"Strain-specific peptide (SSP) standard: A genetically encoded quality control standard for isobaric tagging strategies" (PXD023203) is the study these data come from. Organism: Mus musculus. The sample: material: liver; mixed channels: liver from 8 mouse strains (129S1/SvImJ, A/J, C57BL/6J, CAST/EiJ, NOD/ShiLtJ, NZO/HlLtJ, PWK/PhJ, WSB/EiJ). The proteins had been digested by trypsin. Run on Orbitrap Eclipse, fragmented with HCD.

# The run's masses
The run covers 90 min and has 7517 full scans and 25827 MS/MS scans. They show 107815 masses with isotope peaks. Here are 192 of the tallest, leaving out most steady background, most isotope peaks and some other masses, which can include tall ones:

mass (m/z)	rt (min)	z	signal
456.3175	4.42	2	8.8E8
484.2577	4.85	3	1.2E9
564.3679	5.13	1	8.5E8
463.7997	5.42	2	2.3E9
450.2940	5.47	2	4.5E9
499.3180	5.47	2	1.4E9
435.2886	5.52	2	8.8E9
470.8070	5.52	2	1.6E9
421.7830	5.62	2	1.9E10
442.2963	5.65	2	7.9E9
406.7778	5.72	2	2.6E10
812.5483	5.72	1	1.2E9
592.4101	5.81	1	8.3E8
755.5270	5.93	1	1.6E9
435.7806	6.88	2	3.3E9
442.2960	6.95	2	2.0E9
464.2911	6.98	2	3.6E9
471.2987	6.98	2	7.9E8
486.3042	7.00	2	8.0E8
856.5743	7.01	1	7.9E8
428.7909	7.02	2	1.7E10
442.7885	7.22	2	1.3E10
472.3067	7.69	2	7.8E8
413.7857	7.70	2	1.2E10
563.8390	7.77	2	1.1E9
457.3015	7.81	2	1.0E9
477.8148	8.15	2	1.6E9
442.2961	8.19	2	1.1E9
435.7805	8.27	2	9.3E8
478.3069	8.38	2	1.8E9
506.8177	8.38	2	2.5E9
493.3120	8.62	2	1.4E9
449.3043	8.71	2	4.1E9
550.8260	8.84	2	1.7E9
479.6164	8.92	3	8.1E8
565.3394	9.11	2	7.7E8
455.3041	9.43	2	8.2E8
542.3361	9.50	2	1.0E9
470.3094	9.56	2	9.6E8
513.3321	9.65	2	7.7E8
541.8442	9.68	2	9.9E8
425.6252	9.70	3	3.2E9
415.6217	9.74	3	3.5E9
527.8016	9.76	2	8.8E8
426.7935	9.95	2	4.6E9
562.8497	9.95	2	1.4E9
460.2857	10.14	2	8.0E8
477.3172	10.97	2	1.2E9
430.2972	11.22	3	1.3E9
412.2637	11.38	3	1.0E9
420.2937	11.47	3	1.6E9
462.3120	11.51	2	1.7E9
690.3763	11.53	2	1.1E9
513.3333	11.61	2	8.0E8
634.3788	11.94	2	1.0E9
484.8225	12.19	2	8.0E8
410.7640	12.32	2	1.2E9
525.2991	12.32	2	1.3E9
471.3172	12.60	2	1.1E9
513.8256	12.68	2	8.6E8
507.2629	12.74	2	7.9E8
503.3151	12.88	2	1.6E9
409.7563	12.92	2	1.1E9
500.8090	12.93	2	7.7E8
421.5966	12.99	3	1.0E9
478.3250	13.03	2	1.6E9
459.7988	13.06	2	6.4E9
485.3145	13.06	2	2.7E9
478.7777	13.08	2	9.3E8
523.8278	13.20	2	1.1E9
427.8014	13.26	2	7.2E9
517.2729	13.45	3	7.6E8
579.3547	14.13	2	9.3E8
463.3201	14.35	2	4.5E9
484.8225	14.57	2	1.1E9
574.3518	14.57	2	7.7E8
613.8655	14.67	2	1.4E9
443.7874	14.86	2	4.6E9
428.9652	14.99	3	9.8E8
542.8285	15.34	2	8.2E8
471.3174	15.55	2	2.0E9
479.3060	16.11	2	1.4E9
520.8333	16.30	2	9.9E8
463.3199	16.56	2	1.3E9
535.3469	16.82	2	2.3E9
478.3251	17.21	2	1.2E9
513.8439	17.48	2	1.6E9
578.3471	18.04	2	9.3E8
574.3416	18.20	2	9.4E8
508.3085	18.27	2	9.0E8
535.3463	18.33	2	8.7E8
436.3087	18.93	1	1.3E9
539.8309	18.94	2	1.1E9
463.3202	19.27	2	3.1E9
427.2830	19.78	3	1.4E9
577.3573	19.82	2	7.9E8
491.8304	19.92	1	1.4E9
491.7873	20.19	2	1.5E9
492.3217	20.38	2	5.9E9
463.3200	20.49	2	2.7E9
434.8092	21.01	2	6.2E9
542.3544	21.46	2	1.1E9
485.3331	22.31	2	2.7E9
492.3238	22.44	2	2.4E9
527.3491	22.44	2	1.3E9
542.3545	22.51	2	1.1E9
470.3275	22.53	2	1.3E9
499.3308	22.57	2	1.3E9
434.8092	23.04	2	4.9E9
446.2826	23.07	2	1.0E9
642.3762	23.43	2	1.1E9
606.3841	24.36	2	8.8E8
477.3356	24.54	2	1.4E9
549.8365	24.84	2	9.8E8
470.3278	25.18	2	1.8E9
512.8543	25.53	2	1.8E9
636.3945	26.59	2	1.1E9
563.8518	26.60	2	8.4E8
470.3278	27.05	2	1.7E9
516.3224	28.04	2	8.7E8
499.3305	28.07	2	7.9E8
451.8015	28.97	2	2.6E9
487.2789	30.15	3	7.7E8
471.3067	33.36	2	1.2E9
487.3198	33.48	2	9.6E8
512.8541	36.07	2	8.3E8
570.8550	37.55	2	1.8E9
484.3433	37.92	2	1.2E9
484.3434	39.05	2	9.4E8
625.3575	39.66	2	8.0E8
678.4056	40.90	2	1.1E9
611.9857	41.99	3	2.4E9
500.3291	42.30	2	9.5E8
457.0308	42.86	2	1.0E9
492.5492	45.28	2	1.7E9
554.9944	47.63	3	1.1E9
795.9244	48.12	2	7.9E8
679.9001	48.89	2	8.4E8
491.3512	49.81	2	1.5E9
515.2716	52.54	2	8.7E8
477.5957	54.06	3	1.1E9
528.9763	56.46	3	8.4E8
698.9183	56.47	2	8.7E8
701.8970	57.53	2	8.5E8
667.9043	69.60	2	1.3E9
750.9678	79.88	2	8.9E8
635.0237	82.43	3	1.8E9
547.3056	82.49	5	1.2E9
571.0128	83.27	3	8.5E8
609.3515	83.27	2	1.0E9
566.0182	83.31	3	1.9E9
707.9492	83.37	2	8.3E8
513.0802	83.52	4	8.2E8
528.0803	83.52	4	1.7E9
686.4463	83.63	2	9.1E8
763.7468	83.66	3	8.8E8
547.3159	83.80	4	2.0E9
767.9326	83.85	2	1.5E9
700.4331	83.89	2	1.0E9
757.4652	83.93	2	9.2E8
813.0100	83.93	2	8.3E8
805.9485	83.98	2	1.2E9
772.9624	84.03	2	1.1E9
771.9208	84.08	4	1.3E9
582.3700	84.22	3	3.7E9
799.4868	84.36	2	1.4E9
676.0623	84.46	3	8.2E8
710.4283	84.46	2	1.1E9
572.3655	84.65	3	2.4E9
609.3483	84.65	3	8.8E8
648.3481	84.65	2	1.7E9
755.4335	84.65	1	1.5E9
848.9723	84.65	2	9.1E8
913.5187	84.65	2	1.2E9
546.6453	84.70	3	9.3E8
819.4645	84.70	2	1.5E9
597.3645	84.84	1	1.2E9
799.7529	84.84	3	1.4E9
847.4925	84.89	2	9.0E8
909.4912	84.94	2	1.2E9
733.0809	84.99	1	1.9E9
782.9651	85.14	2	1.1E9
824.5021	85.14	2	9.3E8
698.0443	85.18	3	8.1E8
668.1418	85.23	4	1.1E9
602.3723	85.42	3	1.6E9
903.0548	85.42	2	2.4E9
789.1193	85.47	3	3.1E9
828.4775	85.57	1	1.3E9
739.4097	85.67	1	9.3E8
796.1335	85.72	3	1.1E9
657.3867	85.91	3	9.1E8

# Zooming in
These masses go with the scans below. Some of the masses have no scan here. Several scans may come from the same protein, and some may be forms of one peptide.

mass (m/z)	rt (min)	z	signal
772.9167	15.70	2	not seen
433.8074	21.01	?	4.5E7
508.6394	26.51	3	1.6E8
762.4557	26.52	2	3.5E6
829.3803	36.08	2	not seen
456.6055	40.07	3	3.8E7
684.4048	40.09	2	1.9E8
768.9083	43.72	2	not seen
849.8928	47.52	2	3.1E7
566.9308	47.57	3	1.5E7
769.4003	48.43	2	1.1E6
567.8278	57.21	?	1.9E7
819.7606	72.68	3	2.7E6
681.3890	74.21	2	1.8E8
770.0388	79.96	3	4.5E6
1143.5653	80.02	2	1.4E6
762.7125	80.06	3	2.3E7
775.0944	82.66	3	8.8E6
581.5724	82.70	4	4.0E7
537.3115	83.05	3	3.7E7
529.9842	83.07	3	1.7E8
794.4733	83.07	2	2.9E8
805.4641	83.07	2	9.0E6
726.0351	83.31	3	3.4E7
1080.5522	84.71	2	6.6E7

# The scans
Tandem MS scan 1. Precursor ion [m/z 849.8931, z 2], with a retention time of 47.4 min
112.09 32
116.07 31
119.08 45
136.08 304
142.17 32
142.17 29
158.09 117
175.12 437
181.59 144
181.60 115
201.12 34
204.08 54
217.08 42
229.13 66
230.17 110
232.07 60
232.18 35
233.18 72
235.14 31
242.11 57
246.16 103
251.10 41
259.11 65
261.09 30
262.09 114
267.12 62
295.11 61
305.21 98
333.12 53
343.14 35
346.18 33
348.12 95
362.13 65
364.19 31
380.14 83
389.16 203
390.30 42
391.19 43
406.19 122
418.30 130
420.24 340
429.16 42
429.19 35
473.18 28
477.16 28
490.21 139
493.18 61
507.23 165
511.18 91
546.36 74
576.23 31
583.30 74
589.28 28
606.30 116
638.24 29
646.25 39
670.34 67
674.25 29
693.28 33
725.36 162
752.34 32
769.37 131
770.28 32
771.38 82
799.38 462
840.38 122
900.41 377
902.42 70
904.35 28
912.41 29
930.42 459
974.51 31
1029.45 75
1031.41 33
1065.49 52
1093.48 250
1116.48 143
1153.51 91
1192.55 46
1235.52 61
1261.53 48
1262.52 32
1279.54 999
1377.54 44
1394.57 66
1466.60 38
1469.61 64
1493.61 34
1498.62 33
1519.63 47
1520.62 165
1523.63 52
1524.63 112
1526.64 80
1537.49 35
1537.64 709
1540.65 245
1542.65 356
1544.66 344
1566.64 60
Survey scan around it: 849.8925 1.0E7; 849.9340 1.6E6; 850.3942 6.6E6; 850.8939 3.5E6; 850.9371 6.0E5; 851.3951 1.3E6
Suggested sequence: [TMTpro]-DYSEMYVTC[Carbamidomethyl]AR [confident]
Protein: Regucalcin (Rgn, Q64374)
Fragment ions: 175.12 = y1, 246.16 = y2, 406.19 = y3, 507.23 = y4, 606.30 = y5, 769.37 = y6, 900.41 = y7, 1029.45 = y8, 1116.48 = y9, 1279.54 = y10, 420.24 = b1, 583.30 = b2, 670.34 = b3, 799.38 = b4, 930.42 = b5, 1093.48 = b6, 1192.55 = b7, 158.09 = y1-NH3, 229.13 = y2-NH3, 389.16 = y3-NH3, 490.21 = y4-NH3, 589.28 = y5-NH3, 752.34 = y6-NH3, 1261.53 = y10-H2O, 1262.52 = y10-NH3, 912.41 = b5-H2O, 771.38 = a4, 902.42 = a5, 1065.49 = a6, 201.12 = internal VT, 204.08 = internal C[Carbamidomethyl]A-CO, 217.08 = internal SE, 232.07 = internal C[Carbamidomethyl]A, 251.10 = internal YS, 261.09 = internal EM, 262.09 = internal TC[Carbamidomethyl], 267.12 = internal MY-CO, 295.11 = internal MY, 333.12 = internal TC[Carbamidomethyl]A, 346.18 = internal YVT-H2O, 348.12 = internal SEM, 362.13 = internal YSE-H2O, 364.19 = internal YVT, 380.14 = internal YSE, 511.18 = internal YSEM, 112.09 = imm(R-NH3), 136.08 = imm(Y), 305.21 = tag ion

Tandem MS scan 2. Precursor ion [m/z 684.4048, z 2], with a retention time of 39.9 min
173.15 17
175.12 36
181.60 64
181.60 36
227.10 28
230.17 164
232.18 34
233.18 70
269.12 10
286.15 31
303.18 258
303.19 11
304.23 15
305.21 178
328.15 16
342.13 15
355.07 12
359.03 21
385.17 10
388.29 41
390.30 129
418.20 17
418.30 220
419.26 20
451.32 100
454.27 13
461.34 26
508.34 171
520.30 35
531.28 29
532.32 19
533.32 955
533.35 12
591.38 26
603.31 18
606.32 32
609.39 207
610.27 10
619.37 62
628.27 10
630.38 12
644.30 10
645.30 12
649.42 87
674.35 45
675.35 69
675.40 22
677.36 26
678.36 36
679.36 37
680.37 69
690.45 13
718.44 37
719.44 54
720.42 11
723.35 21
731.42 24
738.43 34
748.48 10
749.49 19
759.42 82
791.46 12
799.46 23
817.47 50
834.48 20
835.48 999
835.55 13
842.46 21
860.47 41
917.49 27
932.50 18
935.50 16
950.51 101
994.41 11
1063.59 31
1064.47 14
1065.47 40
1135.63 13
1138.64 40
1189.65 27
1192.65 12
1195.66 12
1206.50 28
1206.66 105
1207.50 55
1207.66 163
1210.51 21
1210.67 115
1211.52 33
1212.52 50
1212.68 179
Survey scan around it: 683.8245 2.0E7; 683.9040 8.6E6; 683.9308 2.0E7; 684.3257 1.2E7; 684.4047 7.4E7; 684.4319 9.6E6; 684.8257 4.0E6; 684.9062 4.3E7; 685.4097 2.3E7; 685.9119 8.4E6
Suggested sequence: [TMTpro]-LDPETGK[TMTpro] [confident]
Protein: Regucalcin (Rgn, Q64374)
Fragment ions: 451.32 = y1, 508.34 = y2, 609.39 = y3, 738.43 = y4, 835.48 = y5, 950.51 = y6, 418.30 = b1, 533.32 = b2, 630.38 = b3, 759.42 = b4, 860.47 = b5, 917.49 = b6, 591.38 = y3-H2O, 720.42 = y4-H2O, 817.47 = y5-H2O, 932.50 = y6-H2O, 842.46 = b5-H2O, 390.30 = a1, 731.42 = a4, 675.40 = precursor-H2O 2+, 227.10 = internal PE, 328.15 = internal PET, 342.13 = internal DPE, 385.17 = internal PETG, 305.21 = tag ion
Likely also present: [TMTpro]-NTVVPTK[TMTpro] [z=2] - 520.30 = b2, 619.37 = b3, 649.42 = y3, 718.44 = b4, 748.48 = y4

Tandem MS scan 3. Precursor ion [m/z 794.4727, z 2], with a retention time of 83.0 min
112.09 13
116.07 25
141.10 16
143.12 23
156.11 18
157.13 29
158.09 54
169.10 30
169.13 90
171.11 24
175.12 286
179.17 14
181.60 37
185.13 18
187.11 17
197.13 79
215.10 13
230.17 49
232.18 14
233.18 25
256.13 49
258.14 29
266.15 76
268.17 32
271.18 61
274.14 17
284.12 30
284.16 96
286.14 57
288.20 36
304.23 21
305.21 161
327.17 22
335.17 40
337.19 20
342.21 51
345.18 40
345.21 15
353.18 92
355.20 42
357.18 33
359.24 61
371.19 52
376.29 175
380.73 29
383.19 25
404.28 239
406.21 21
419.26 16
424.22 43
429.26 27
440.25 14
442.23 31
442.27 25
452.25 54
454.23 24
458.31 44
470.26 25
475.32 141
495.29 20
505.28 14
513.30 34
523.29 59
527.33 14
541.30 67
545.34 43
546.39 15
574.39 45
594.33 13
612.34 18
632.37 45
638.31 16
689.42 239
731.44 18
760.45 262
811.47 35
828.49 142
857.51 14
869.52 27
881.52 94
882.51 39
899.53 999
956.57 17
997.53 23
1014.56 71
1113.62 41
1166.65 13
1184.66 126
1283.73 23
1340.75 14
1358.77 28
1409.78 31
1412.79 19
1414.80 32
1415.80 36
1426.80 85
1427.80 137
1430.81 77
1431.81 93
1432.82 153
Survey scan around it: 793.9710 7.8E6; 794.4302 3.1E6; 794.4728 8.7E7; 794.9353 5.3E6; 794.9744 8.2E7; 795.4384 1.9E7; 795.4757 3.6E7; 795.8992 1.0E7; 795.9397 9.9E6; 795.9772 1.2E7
Suggested sequence: [TMTpro]-VAVDAPVSSVALR [confident]
Protein: Regucalcin (Rgn, Q64374)
Fragment ions: 175.12 = y1, 288.20 = y2, 359.24 = y3, 458.31 = y4, 545.34 = y5, 632.37 = y6, 731.44 = y7, 828.49 = y8, 899.53 = y9, 1014.56 = y10, 1113.62 = y11, 1184.66 = y12, 404.28 = b1, 475.32 = b2, 574.39 = b3, 689.42 = b4, 760.45 = b5, 857.51 = b6, 956.57 = b7, 158.09 = y1-NH3, 271.18 = y2-NH3, 342.21 = y3-NH3, 527.33 = y5-H2O, 811.47 = y8-NH3, 881.52 = y9-H2O, 882.51 = y9-NH3, 997.53 = y10-NH3, 1166.65 = y12-H2O, 376.29 = a1, 546.39 = a3, 141.10 = internal AP-CO, 143.12 = internal AV-CO, 157.13 = internal AL-CO, 169.10 = internal AP, 169.13 = internal PV-CO, 171.11 = internal AV, 185.13 = internal AL, 187.11 = internal VS, 197.13 = internal PV, 215.10 = internal VD, 256.13 = internal VSS-H2O, 258.14 = internal SVA, 266.15 = internal PVS-H2O, 268.17 = internal APV, 274.14 = internal VSS, 284.12 = internal DAP, 284.16 = internal PVS, 286.14 = internal AVD, 345.18 = internal SSVA, 355.20 = internal APVS, 357.18 = internal AVDA, 371.19 = internal PVSS, 383.19 = internal VDAP, 470.26 = internal PVSSV, 541.30 = internal PVSSVA, 112.09 = imm(R-NH3), 305.21 = tag ion

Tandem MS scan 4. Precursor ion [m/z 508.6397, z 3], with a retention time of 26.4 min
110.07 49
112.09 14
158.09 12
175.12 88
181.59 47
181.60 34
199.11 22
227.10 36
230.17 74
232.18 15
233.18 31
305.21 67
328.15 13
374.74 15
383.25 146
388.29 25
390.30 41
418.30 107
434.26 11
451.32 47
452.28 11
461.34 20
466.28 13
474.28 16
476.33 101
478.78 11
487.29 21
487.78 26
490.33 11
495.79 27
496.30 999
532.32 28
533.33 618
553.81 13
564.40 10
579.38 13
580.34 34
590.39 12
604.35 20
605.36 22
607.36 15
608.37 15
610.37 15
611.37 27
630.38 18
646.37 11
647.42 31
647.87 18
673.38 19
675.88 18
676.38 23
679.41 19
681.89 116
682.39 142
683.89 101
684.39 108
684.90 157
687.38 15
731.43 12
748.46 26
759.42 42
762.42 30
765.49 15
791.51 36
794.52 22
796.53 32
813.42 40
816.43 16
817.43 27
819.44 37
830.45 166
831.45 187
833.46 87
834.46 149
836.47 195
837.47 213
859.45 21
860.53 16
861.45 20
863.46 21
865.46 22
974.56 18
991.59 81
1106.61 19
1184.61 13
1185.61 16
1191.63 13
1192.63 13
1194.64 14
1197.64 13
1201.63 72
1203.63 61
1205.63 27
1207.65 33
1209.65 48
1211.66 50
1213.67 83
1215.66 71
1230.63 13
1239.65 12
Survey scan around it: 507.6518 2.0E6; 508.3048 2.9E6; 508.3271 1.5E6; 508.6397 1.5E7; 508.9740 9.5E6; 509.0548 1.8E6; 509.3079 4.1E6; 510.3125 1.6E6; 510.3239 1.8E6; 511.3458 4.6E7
Compared with scan 2, the neutral mass is about 156.10 Da heavier. Shared peaks include that scan's b1, b2, b3 and b4. Shifted by that mass: that scan's y3 to 765.49 (y4 here), y5 to 991.59 (y6 here), y6 to 1106.61 (y7 here).
Suggested sequence: [TMTpro]-LDPETGK[TMTpro]R [confident]
Protein: Regucalcin (Rgn, Q64374)
Fragment ions: 175.12 = y1, 765.49 = y4, 383.25 = y4 2+, 991.59 = y6, 496.30 = y6 2+, 1106.61 = y7, 553.81 = y7 2+, 418.30 = b1, 533.33 = b2, 630.38 = b3, 759.42 = b4, 158.09 = y1-NH3, 590.39 = y2-NH3, 647.42 = y3-NH3, 748.46 = y4-NH3, 374.74 = y4-NH3 2+, 974.56 = y6-NH3, 487.29 = y6-H2O 2+, 487.78 = y6-NH3 2+, 390.30 = a1, 731.43 = a4, 328.15 = internal PET, 112.09 = imm(R-NH3), 305.21 = tag ion

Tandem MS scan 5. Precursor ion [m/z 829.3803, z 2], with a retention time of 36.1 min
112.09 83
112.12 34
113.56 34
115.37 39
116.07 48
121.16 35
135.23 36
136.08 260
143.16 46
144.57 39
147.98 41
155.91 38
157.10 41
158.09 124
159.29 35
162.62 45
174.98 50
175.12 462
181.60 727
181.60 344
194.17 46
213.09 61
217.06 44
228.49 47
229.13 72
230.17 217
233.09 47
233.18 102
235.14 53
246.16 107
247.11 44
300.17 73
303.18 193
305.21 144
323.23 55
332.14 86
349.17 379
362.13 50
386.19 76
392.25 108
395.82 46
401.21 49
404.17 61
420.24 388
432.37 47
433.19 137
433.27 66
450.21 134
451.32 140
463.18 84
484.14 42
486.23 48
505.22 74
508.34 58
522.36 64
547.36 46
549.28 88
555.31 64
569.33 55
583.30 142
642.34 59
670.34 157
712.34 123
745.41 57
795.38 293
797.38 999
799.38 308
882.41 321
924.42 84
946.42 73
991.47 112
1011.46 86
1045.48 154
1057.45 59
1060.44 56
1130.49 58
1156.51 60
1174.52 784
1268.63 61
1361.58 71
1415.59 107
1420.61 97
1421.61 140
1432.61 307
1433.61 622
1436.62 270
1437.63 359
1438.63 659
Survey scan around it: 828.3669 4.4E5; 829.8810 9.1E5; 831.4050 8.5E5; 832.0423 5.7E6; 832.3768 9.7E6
Compared with scan 1, this peptide measures about 41.03 Da lighter. The peaks in common include scan 1's b1, b2, b3, b4, y1 and y2.
Suggested sequence: [TMTpro]-DYSEM[Oxidation]YVTCAR [confident]
Protein: Regucalcin (Rgn, Q64374)
Fragment ions: 175.12 = y1, 246.16 = y2, 349.17 = y3, 450.21 = y4, 549.28 = y5, 712.34 = y6, 420.24 = b1, 583.30 = b2, 670.34 = b3, 799.38 = b4, 946.42 = b5, 158.09 = y1-NH3, 229.13 = y2-NH3, 332.14 = y3-NH3, 433.19 = y4-NH3, 795.38 = y7-CH4SO, 924.42 = y8-CH4SO, 1011.46 = y9-CH4SO, 1057.45 = y9-H2O, 1174.52 = y10-CH4SO, 882.41 = b5-CH4SO, 1045.48 = b6-CH4SO, 392.25 = a1, 555.31 = a2, 642.34 = a3, 797.38 = precursor-CH4SO 2+, 112.09 = imm(R-NH3), 136.08 = imm(Y), 305.21 = tag ion

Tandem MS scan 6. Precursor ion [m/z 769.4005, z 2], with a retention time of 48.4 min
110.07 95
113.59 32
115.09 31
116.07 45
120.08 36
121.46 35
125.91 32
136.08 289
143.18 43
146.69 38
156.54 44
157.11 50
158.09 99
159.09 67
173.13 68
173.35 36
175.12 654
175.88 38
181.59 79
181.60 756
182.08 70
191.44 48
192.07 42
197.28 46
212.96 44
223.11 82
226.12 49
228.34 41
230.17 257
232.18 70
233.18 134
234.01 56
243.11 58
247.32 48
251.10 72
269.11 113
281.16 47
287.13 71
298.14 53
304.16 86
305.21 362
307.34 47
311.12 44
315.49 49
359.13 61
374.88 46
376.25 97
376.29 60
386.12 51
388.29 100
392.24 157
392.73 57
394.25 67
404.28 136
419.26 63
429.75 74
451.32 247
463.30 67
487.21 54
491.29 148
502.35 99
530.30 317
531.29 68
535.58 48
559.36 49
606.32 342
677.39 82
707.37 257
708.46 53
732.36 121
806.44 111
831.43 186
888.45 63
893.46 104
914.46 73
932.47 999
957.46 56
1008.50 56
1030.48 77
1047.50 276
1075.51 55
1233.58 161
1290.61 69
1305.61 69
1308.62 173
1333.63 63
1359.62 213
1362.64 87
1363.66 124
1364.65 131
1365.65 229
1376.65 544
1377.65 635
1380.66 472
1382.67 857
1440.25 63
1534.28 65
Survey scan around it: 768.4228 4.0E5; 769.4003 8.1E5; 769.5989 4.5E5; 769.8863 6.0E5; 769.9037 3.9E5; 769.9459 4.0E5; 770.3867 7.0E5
Suggested sequence: [TMTpro]-WDTVSNQVQ[Deamidated]R [fairly confident] / [TMTpro]-WDTVSN[Deamidated]QVQR [doubtful]
The site of the modification is ambiguous.
Protein: Regucalcin (Rgn, Q64374)
Fragment ions under the best match: 175.12 = y1, 304.16 = y2, 531.29 = y4, 732.36 = y6, 831.43 = y7, 932.47 = y8, 1047.50 = y9, 491.29 = b1, 606.32 = b2, 707.37 = b3, 806.44 = b4, 893.46 = b5, 157.11 = y1-H2O, 158.09 = y1-NH3, 287.13 = y2-NH3, 914.46 = y8-H2O, 1030.48 = y9-NH3, 463.30 = a1, 159.09 = imm(W), 305.21 = tag ion

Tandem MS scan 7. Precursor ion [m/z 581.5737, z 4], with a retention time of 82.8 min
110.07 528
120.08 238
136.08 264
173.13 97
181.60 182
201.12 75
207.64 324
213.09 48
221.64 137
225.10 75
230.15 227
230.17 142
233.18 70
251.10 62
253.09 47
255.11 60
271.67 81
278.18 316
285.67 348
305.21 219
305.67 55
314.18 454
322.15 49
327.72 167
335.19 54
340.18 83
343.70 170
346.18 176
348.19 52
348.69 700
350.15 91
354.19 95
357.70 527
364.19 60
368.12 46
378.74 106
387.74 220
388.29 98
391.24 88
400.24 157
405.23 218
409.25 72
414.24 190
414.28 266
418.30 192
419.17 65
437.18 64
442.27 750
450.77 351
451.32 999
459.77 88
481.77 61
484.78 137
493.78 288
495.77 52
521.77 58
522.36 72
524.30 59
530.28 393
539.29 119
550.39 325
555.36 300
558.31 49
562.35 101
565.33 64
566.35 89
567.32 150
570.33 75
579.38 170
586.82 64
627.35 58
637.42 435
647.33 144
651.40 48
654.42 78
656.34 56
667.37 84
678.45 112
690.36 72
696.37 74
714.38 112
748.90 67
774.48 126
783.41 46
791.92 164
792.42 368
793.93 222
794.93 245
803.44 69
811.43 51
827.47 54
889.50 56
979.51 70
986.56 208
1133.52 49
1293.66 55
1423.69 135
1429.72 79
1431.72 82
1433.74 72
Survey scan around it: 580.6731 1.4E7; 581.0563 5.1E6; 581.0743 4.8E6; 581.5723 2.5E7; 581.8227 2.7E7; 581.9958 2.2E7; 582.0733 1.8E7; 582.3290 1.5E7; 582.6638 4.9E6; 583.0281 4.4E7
Suggested sequence: [TMTpro]-HQGSLYSLFPDHSVK[TMTpro] [confident]
Protein: Regucalcin (Rgn, Q64374)
Fragment ions: 451.32 = y1, 550.39 = y2, 637.42 = y3, 774.48 = y4, 387.74 = y4 2+, 889.50 = y5, 986.56 = y6, 493.78 = y6 2+, 567.32 = y7 2+, 667.37 = y9 2+, 748.90 = y10 2+, 442.27 = b1, 221.64 = b1 2+, 570.33 = b2, 285.67 = b2 2+, 627.35 = b3, 314.18 = b3 2+, 714.38 = b4, 357.70 = b4 2+, 827.47 = b5, 414.24 = b5 2+, 495.77 = b6 2+, 539.29 = b7 2+, 378.74 = y4-H2O 2+, 484.78 = y6-H2O 2+, 558.31 = y7-H2O 2+, 305.67 = b3-NH3 2+, 696.37 = b4-H2O, 348.69 = b4-H2O 2+, 405.23 = b5-H2O 2+, 530.28 = b7-H2O 2+, 586.82 = b8-H2O 2+, 414.28 = a1, 173.13 = internal SL-CO, 201.12 = internal SL, 213.09 = internal PD, 225.10 = internal HS, 251.10 = internal YS, 253.09 = internal DH, 346.18 = internal SLY-H2O, 348.19 = internal SLF, 350.15 = internal PDH, 364.19 = internal SLY, 437.18 = internal PDHS, 110.07 = imm(H), 120.08 = imm(F), 136.08 = imm(Y), 305.21 = tag ion

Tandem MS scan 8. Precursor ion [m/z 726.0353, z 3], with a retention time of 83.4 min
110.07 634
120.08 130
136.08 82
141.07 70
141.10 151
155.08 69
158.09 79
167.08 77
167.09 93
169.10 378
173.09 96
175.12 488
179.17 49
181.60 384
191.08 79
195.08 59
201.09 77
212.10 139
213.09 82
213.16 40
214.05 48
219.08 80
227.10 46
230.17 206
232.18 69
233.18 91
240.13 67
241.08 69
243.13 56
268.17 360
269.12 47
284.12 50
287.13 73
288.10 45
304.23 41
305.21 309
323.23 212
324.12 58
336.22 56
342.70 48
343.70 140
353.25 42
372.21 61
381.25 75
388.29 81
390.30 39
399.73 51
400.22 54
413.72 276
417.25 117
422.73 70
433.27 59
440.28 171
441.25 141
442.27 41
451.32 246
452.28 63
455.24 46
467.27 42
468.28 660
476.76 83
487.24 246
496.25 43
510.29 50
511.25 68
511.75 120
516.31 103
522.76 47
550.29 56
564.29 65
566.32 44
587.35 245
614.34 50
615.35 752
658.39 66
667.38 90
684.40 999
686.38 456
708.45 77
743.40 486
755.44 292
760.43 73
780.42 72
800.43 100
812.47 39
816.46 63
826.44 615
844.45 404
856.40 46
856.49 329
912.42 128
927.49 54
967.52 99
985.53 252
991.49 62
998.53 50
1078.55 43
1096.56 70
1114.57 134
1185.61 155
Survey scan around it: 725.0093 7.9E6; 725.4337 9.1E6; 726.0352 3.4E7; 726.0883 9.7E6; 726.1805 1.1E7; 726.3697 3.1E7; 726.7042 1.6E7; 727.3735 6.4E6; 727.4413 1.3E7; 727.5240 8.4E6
Suggested sequence: [TMTpro]-YFAGTM[Oxidation]AEETAPAVLER [confident]
Protein: Regucalcin (Rgn, Q64374)
Fragment ions: 175.12 = y1, 417.25 = y3, 516.31 = y4, 587.35 = y5, 684.40 = y6, 342.70 = y6 2+, 755.44 = y7, 856.49 = y8, 985.53 = y9, 1114.57 = y10, 1185.61 = y11, 468.28 = b1, 615.35 = b2, 686.38 = b3, 743.40 = b4, 844.45 = b5, 991.49 = b6, 158.09 = y1-NH3, 287.13 = y2-NH3, 400.22 = y3-NH3, 667.38 = y6-NH3, 967.52 = y9-H2O, 1096.56 = y10-H2O, 826.44 = b5-H2O, 927.49 = b6-CH4SO, 998.53 = b7-CH4SO, 440.28 = a1, 658.39 = a3, 816.46 = a5, 141.10 = internal AP-CO, 155.08 = internal TA-H2O, 169.10 = internal AP, 173.09 = internal TA, 191.08 = internal M[Oxidation]A-CO, 201.09 = internal AE, 213.16 = internal VL, 219.08 = internal M[Oxidation]A, 240.13 = internal APA, 243.13 = internal LE, 268.17 = internal PAV, 381.25 = internal PAVL, 510.29 = internal PAVLE, 120.08 = imm(F), 136.08 = imm(Y), 305.21 = tag ion

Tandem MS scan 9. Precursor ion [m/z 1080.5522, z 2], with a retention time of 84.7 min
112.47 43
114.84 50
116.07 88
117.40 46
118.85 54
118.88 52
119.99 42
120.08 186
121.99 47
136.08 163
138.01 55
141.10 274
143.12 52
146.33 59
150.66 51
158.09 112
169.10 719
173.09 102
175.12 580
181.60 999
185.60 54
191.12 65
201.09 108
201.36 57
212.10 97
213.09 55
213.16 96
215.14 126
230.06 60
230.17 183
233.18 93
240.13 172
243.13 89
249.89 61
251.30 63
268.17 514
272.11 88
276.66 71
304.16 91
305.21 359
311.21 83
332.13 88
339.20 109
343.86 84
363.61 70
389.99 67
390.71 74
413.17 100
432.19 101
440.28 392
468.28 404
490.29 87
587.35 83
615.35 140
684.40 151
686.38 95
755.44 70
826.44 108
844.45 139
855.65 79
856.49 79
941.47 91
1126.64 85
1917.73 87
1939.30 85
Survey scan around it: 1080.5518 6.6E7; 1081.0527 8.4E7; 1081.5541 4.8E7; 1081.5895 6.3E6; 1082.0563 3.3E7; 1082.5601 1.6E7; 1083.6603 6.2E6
Relative to scan 8, the neutral mass is about 15.99 Da lighter. Recurring here: that scan's b2, b3, b5, y1, y5, y6, y7 and y8.
Suggested sequence: [TMTpro]-YFAGTMAEETAPAVLER [confident]
Protein: Regucalcin (Rgn, Q64374)
Fragment ions: 175.12 = y1, 304.16 = y2, 587.35 = y5, 684.40 = y6, 755.44 = y7, 856.49 = y8, 468.28 = b1, 615.35 = b2, 686.38 = b3, 844.45 = b5, 158.09 = y1-NH3, 826.44 = b5-H2O, 440.28 = a1, 240.13 = internal APA, 268.17 = internal PAV, 332.13 = internal MAE, 339.20 = internal APAV, 120.08 = imm(F), 136.08 = imm(Y), 305.21 = tag ion

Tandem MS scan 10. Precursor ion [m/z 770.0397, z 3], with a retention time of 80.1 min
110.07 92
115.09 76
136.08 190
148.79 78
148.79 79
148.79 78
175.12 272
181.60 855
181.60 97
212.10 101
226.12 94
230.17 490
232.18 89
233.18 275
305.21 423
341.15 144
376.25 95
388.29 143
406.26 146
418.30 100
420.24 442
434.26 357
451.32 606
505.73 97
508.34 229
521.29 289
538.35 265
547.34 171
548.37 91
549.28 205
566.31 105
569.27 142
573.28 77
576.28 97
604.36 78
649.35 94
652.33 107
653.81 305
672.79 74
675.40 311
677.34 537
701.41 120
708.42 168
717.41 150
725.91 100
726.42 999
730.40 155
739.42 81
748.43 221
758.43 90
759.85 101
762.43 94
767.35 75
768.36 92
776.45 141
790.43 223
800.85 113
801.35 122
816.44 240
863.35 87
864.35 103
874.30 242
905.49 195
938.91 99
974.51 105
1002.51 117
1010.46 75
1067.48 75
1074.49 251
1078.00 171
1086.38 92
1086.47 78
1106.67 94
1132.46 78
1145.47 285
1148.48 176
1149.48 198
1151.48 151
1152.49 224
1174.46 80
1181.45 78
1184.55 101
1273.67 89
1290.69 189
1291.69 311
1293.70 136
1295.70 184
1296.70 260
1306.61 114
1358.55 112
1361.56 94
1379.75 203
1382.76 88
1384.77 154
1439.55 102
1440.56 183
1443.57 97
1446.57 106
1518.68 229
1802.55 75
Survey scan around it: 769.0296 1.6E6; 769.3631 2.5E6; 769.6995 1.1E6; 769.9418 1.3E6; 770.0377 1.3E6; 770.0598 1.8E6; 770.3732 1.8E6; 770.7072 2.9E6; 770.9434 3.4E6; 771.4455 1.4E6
Suggested sequence: [TMTpro]-DEQIPDGMC[Carbamidomethyl]IDAEGK[TMTpro], carrying a sodium ion in place of a proton (+21.982 Da) at an undetermined site [fairly confident]
Protein: Regucalcin (Rgn, Q64374)
Fragment ions: 451.32 = y1, 508.34 = y2, 708.42 = y4, 1306.61 = y9, 653.81 = y9 2+, 1518.68 = y11, 759.85 = y11 2+, 420.24 = b1, 549.28 = b2, 677.34 = b3, 790.43 = b4, 1002.51 = b6, 521.29 = a2, 649.35 = a3, 762.43 = a4, 974.51 = a6, 305.21 = tag ion

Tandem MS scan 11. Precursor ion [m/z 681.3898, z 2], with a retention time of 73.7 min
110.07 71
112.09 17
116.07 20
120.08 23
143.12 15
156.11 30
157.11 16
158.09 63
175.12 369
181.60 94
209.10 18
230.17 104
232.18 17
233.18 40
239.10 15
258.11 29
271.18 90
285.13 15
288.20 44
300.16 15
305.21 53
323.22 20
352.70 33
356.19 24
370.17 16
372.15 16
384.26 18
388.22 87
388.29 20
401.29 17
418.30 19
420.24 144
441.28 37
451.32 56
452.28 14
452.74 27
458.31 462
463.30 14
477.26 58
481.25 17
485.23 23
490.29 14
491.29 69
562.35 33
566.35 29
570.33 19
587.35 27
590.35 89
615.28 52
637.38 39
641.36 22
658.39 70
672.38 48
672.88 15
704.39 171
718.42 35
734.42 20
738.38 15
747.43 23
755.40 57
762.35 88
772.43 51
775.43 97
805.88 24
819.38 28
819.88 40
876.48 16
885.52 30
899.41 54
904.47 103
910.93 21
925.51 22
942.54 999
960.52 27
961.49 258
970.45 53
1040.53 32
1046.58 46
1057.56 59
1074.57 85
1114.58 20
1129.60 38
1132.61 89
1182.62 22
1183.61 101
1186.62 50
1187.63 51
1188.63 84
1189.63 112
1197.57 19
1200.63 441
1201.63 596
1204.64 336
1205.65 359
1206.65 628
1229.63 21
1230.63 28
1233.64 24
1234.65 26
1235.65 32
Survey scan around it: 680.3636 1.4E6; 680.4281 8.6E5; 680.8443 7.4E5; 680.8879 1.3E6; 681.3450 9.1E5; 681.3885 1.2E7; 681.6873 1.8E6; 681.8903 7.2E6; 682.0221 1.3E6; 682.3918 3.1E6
Suggested sequence: [TMTpro]-DGLNAEGLLR [confident]
Protein: Regucalcin (Rgn, Q64374)
Fragment ions: 175.12 = y1, 288.20 = y2, 401.29 = y3, 458.31 = y4, 587.35 = y5, 658.39 = y6, 772.43 = y7, 885.52 = y8, 942.54 = y9, 420.24 = b1, 477.26 = b2, 590.35 = b3, 704.39 = b4, 775.43 = b5, 904.47 = b6, 961.49 = b7, 1074.57 = b8, 157.11 = y1-H2O, 158.09 = y1-NH3, 271.18 = y2-NH3, 384.26 = y3-NH3, 441.28 = y4-NH3, 570.33 = y5-NH3, 641.36 = y6-NH3, 755.40 = y7-NH3, 925.51 = y9-NH3, 562.35 = a3, 747.43 = a5, 876.48 = a6, 1046.58 = a8, 672.38 = precursor-H2O 2+, 672.88 = precursor-NH3 2+, 258.11 = internal AEG, 300.16 = internal EGL, 356.19 = internal GLNA, 372.15 = internal NAEG, 112.09 = imm(R-NH3), 305.21 = tag ion

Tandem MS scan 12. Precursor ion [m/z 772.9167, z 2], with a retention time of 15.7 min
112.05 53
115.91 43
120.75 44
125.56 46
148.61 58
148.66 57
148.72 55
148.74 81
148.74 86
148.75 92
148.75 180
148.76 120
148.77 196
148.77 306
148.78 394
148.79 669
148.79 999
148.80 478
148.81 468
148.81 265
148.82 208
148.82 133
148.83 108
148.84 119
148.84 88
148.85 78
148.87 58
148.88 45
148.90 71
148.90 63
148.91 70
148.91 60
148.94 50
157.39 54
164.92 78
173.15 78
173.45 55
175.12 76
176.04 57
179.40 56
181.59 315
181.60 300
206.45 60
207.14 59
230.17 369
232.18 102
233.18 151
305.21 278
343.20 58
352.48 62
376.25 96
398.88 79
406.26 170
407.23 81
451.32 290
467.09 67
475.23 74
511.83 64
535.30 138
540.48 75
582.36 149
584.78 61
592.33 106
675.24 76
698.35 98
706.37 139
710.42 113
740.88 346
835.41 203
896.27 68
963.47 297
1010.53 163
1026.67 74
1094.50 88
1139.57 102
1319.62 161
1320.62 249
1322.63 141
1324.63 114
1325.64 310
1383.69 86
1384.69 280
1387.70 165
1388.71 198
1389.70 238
Suggested sequence: [TMTpro]-TEGNEQMK[TMTpro] [fairly confident]
Protein: Small glutamine-rich tetratricopeptide repeat-containing protein alpha (Sgta, Q8BJU0)
Fragment ions: 451.32 = y1, 582.36 = y2, 710.42 = y3, 1010.53 = y6, 1139.57 = y7, 406.26 = b1, 535.30 = b2, 592.33 = b3, 706.37 = b4, 835.41 = b5, 963.47 = b6, 1094.50 = b7, 305.21 = tag ion

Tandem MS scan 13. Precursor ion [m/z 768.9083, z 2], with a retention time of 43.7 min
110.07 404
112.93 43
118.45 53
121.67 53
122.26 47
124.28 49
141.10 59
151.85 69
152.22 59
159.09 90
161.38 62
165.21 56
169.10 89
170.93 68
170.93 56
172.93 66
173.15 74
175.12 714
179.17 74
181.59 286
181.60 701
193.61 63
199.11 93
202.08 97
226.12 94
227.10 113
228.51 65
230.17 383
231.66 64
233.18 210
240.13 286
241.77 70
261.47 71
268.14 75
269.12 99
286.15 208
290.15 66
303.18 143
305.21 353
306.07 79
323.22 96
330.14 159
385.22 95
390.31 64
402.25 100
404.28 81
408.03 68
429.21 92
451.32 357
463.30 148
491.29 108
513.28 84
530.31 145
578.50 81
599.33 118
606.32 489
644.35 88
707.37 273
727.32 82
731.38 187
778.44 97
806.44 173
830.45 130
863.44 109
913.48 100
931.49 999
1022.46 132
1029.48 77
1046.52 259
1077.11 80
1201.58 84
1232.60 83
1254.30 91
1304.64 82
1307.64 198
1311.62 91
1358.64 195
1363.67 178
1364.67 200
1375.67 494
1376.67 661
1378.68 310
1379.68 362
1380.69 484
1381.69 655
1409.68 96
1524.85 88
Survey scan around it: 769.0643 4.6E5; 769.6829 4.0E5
Relative to scan 6, the neutral mass is about 0.98 Da lighter. Recurring here: that scan's b1, b2, b3, b4 and y1. Moved by the same mass: that scan's y2 to 303.18, y4 to 530.31, y6 to 731.38, y7 to 830.45, y8 to 931.49.
Suggested sequence: [TMTpro]-WDTVSNQVQR [confident]
Protein: Regucalcin (Rgn, Q64374)
Fragment ions: 175.12 = y1, 303.18 = y2, 402.25 = y3, 530.31 = y4, 644.35 = y5, 731.38 = y6, 830.45 = y7, 931.49 = y8, 1046.52 = y9, 491.29 = b1, 606.32 = b2, 707.37 = b3, 806.44 = b4, 286.15 = y2-NH3, 385.22 = y3-NH3, 513.28 = y4-NH3, 913.48 = y8-H2O, 463.30 = a1, 778.44 = a4, 330.14 = internal SNQ, 429.21 = internal VSNQ, 159.09 = imm(W), 305.21 = tag ion

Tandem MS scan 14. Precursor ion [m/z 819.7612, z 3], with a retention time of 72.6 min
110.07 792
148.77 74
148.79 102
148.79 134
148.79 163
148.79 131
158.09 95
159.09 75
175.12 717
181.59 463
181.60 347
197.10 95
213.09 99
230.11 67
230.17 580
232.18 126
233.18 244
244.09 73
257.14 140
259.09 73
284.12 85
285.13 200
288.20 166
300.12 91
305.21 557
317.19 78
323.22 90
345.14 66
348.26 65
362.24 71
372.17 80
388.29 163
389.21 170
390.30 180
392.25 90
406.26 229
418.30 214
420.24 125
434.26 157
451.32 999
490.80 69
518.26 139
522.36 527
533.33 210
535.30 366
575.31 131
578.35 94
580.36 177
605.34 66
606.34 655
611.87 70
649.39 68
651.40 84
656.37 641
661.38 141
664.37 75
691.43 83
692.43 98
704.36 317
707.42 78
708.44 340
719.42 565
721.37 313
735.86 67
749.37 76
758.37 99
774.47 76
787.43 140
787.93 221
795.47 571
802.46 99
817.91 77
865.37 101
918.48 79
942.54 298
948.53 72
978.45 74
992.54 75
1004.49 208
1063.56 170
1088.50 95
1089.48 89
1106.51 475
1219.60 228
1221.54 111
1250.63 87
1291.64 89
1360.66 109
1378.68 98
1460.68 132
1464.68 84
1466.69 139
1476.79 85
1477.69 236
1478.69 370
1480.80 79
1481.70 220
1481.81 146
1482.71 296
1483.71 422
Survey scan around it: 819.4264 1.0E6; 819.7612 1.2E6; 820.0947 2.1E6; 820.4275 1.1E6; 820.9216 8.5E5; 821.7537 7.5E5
Suggested sequence: [TMTpro]-TEAITQDNGGSHFSWAK[TMTpro] [confident]
Protein: Probable D-lactate dehydrogenase, mitochondrial (Ldhd, Q7TNG8)
Fragment ions: 451.32 = y1, 522.36 = y2, 708.44 = y3, 795.47 = y4, 942.54 = y5, 406.26 = b1, 535.30 = b2, 606.34 = b3, 719.42 = b4, 948.53 = b6, 1063.56 = b7, 1291.64 = b10, 1378.68 = b11, 758.37 = b12 2+, 802.46 = b5-H2O, 1360.66 = b11-H2O, 749.37 = b12-H2O 2+, 578.35 = a3, 691.43 = a4, 345.14 = internal TQD, 372.17 = internal SHF, 110.07 = imm(H), 159.09 = imm(W), 305.21 = tag ion
Likely also present: [TMTpro]-DLMVGDEASELR [z=2] - 175.12 = y1, 288.20 = y2, 533.33 = b2, 575.31 = y5, 664.37 = b3, 704.36 = y6, 1106.51 = y10, 1219.60 = y11

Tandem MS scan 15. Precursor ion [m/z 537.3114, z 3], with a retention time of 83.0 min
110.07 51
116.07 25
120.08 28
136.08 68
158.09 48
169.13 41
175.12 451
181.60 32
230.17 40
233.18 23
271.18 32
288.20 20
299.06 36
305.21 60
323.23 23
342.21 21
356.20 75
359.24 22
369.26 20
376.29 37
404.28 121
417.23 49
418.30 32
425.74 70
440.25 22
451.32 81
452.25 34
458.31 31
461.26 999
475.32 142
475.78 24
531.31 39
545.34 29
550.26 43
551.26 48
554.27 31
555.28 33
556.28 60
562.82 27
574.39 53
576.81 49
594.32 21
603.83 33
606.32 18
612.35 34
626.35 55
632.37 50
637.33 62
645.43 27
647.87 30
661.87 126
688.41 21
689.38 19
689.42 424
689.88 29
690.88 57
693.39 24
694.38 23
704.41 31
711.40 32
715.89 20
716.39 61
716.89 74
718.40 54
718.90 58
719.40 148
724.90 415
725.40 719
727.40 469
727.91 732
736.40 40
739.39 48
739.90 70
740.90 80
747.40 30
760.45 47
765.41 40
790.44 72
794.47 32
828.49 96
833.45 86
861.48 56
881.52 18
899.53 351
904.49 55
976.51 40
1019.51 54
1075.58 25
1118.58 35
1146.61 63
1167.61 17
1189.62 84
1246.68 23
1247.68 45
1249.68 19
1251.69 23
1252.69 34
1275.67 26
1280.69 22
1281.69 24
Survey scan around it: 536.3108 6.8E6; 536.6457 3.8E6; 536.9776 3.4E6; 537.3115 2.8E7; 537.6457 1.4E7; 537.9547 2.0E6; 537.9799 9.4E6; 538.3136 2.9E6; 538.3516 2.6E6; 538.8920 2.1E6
Relative to scan 3, this peptide measures about 21.98 Da heavier. Recurring here: scan 3's y1, y2, y3, y4, y5, y6, y8 and y9. Shifted by that mass: that scan's b4 to 711.40.
Suggested sequence: [TMTpro]-VAVDAPVSSVALR and a sodium ion in place of a proton (+21.982 Da), position not fixed by the fragments [fairly confident]
Protein: Regucalcin (Rgn, Q64374)
Fragment ions: 175.12 = y1, 288.20 = y2, 359.24 = y3, 458.31 = y4, 545.34 = y5, 632.37 = y6, 828.49 = y8, 899.53 = y9, 603.83 = y12 2+, 404.28 = b1, 475.32 = b2, 574.39 = b3, 711.40 = b4, 1251.69 = b10, 158.09 = y1-NH3, 271.18 = y2-NH3, 342.21 = y3-NH3, 881.52 = y9-H2O, 1019.51 = y10-NH3, 1118.58 = y11-NH3, 1189.62 = y12-NH3, 693.39 = b4-H2O, 861.48 = b6-H2O, 376.29 = a1, 531.31 = precursor-H2O 3+, 305.21 = tag ion, 1252.69 = b10 isotope

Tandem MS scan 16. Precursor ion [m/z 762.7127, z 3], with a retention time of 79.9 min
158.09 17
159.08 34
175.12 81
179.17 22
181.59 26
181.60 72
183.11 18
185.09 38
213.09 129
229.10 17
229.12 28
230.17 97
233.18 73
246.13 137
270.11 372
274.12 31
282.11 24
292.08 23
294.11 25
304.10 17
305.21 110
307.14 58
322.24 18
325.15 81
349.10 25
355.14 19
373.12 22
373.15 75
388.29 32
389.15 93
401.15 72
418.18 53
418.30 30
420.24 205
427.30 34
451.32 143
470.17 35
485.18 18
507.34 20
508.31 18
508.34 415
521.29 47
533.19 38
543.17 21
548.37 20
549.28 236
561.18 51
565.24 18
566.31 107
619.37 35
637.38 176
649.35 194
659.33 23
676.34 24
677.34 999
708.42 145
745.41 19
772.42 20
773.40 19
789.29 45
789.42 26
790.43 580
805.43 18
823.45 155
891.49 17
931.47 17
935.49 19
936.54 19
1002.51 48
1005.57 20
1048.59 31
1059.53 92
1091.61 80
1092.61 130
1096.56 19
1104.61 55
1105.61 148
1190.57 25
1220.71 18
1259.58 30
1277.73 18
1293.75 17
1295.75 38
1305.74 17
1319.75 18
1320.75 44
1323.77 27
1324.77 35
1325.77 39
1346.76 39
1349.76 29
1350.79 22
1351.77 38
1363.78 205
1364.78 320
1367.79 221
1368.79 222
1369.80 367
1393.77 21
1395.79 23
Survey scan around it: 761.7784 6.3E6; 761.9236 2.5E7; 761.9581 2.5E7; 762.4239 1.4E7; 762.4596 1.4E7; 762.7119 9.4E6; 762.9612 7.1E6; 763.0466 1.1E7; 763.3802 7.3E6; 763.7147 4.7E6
Against scan 10, the neutral mass is about 21.98 Da lighter. Recurring here: scan 10's b1, b2, b3, b4, b6, y1, y2 and y4.
Suggested sequence: [TMTpro]-DEQIPDGMC[Carbamidomethyl]IDAEGK[TMTpro] [confident]
Protein: Regucalcin (Rgn, Q64374)
Fragment ions: 451.32 = y1, 508.34 = y2, 637.38 = y3, 708.42 = y4, 823.45 = y5, 936.54 = y6, 1096.56 = y7, 420.24 = b1, 549.28 = b2, 677.34 = b3, 790.43 = b4, 1002.51 = b6, 1059.53 = b7, 1190.57 = b8, 619.37 = y3-H2O, 805.43 = y5-H2O, 659.33 = b3-H2O, 772.42 = b4-H2O, 773.40 = b4-NH3, 521.29 = a2, 649.35 = a3, 185.09 = internal PD-CO, 213.09 = internal PD, 229.12 = internal ID, 246.13 = internal C[Carbamidomethyl]I-CO, 270.11 = internal PDG, 274.12 = internal C[Carbamidomethyl]I, 292.08 = internal MC[Carbamidomethyl], 304.10 = internal DGM, 349.10 = internal GMC[Carbamidomethyl], 389.15 = internal C[Carbamidomethyl]ID, 401.15 = internal PDGM, 561.18 = internal PDGMC[Carbamidomethyl], 305.21 = tag ion

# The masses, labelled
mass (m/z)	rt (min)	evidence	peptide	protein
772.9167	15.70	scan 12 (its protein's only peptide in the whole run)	[TMTpro]-TEGNEQMK[TMTpro]	Sgta (rests on one peptide)
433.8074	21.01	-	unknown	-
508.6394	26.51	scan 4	[TMTpro]-LDPETGK[TMTpro]R	Rgn
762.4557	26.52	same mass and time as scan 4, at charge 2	[TMTpro]-LDPETGK[TMTpro]R	Rgn
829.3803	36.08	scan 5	[TMTpro]-DYSEM[Oxidation]YVTCAR	Rgn
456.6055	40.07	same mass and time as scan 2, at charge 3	[TMTpro]-LDPETGK[TMTpro]	Rgn
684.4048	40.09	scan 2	[TMTpro]-LDPETGK[TMTpro]	Rgn
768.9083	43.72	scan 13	[TMTpro]-WDTVSNQVQR	Rgn
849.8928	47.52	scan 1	[TMTpro]-DYSEMYVTC[Carbamidomethyl]AR	Rgn
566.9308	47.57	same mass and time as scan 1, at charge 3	[TMTpro]-DYSEMYVTC[Carbamidomethyl]AR	Rgn
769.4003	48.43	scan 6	[TMTpro]-WDTVSNQVQ[Deamidated]R (site uncertain)	Rgn
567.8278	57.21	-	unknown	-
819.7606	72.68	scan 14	[TMTpro]-TEAITQDNGGSHFSWAK[TMTpro]	Ldhd
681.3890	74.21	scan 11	[TMTpro]-DGLNAEGLLR	Rgn
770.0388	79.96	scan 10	[TMTpro]-DEQIPDGMC[Carbamidomethyl]IDAEGK[TMTpro] with a sodium ion in place of a proton (+21.982 Da); the site is not settled	Rgn
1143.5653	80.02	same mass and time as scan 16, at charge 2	[TMTpro]-DEQIPDGMC[Carbamidomethyl]IDAEGK[TMTpro]	Rgn
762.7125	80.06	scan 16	[TMTpro]-DEQIPDGMC[Carbamidomethyl]IDAEGK[TMTpro]	Rgn
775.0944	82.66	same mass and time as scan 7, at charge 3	[TMTpro]-HQGSLYSLFPDHSVK[TMTpro]	Rgn
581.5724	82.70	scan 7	[TMTpro]-HQGSLYSLFPDHSVK[TMTpro]	Rgn
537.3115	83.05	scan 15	[TMTpro]-VAVDAPVSSVALR plus a sodium ion in place of a proton (+21.982 Da), site not determined	Rgn
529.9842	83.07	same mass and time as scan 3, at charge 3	[TMTpro]-VAVDAPVSSVALR	Rgn
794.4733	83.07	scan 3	[TMTpro]-VAVDAPVSSVALR	Rgn
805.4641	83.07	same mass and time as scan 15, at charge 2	[TMTpro]-VAVDAPVSSVALR plus a sodium ion in place of a proton (+21.982 Da), site not determined	Rgn
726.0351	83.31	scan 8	[TMTpro]-YFAGTM[Oxidation]AEETAPAVLER	Rgn
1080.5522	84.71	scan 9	[TMTpro]-YFAGTMAEETAPAVLER	Rgn

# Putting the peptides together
- Scans 1, 2, 3, 4, 5, 6, 7, 8, 9, 10, 11, 13, 15 and 16: 9 peptides of Regucalcin (Rgn, Q64374). These scans cover residues 42-64, 113-144, 199-213, 227-234 and 254-274 of its 299 residues.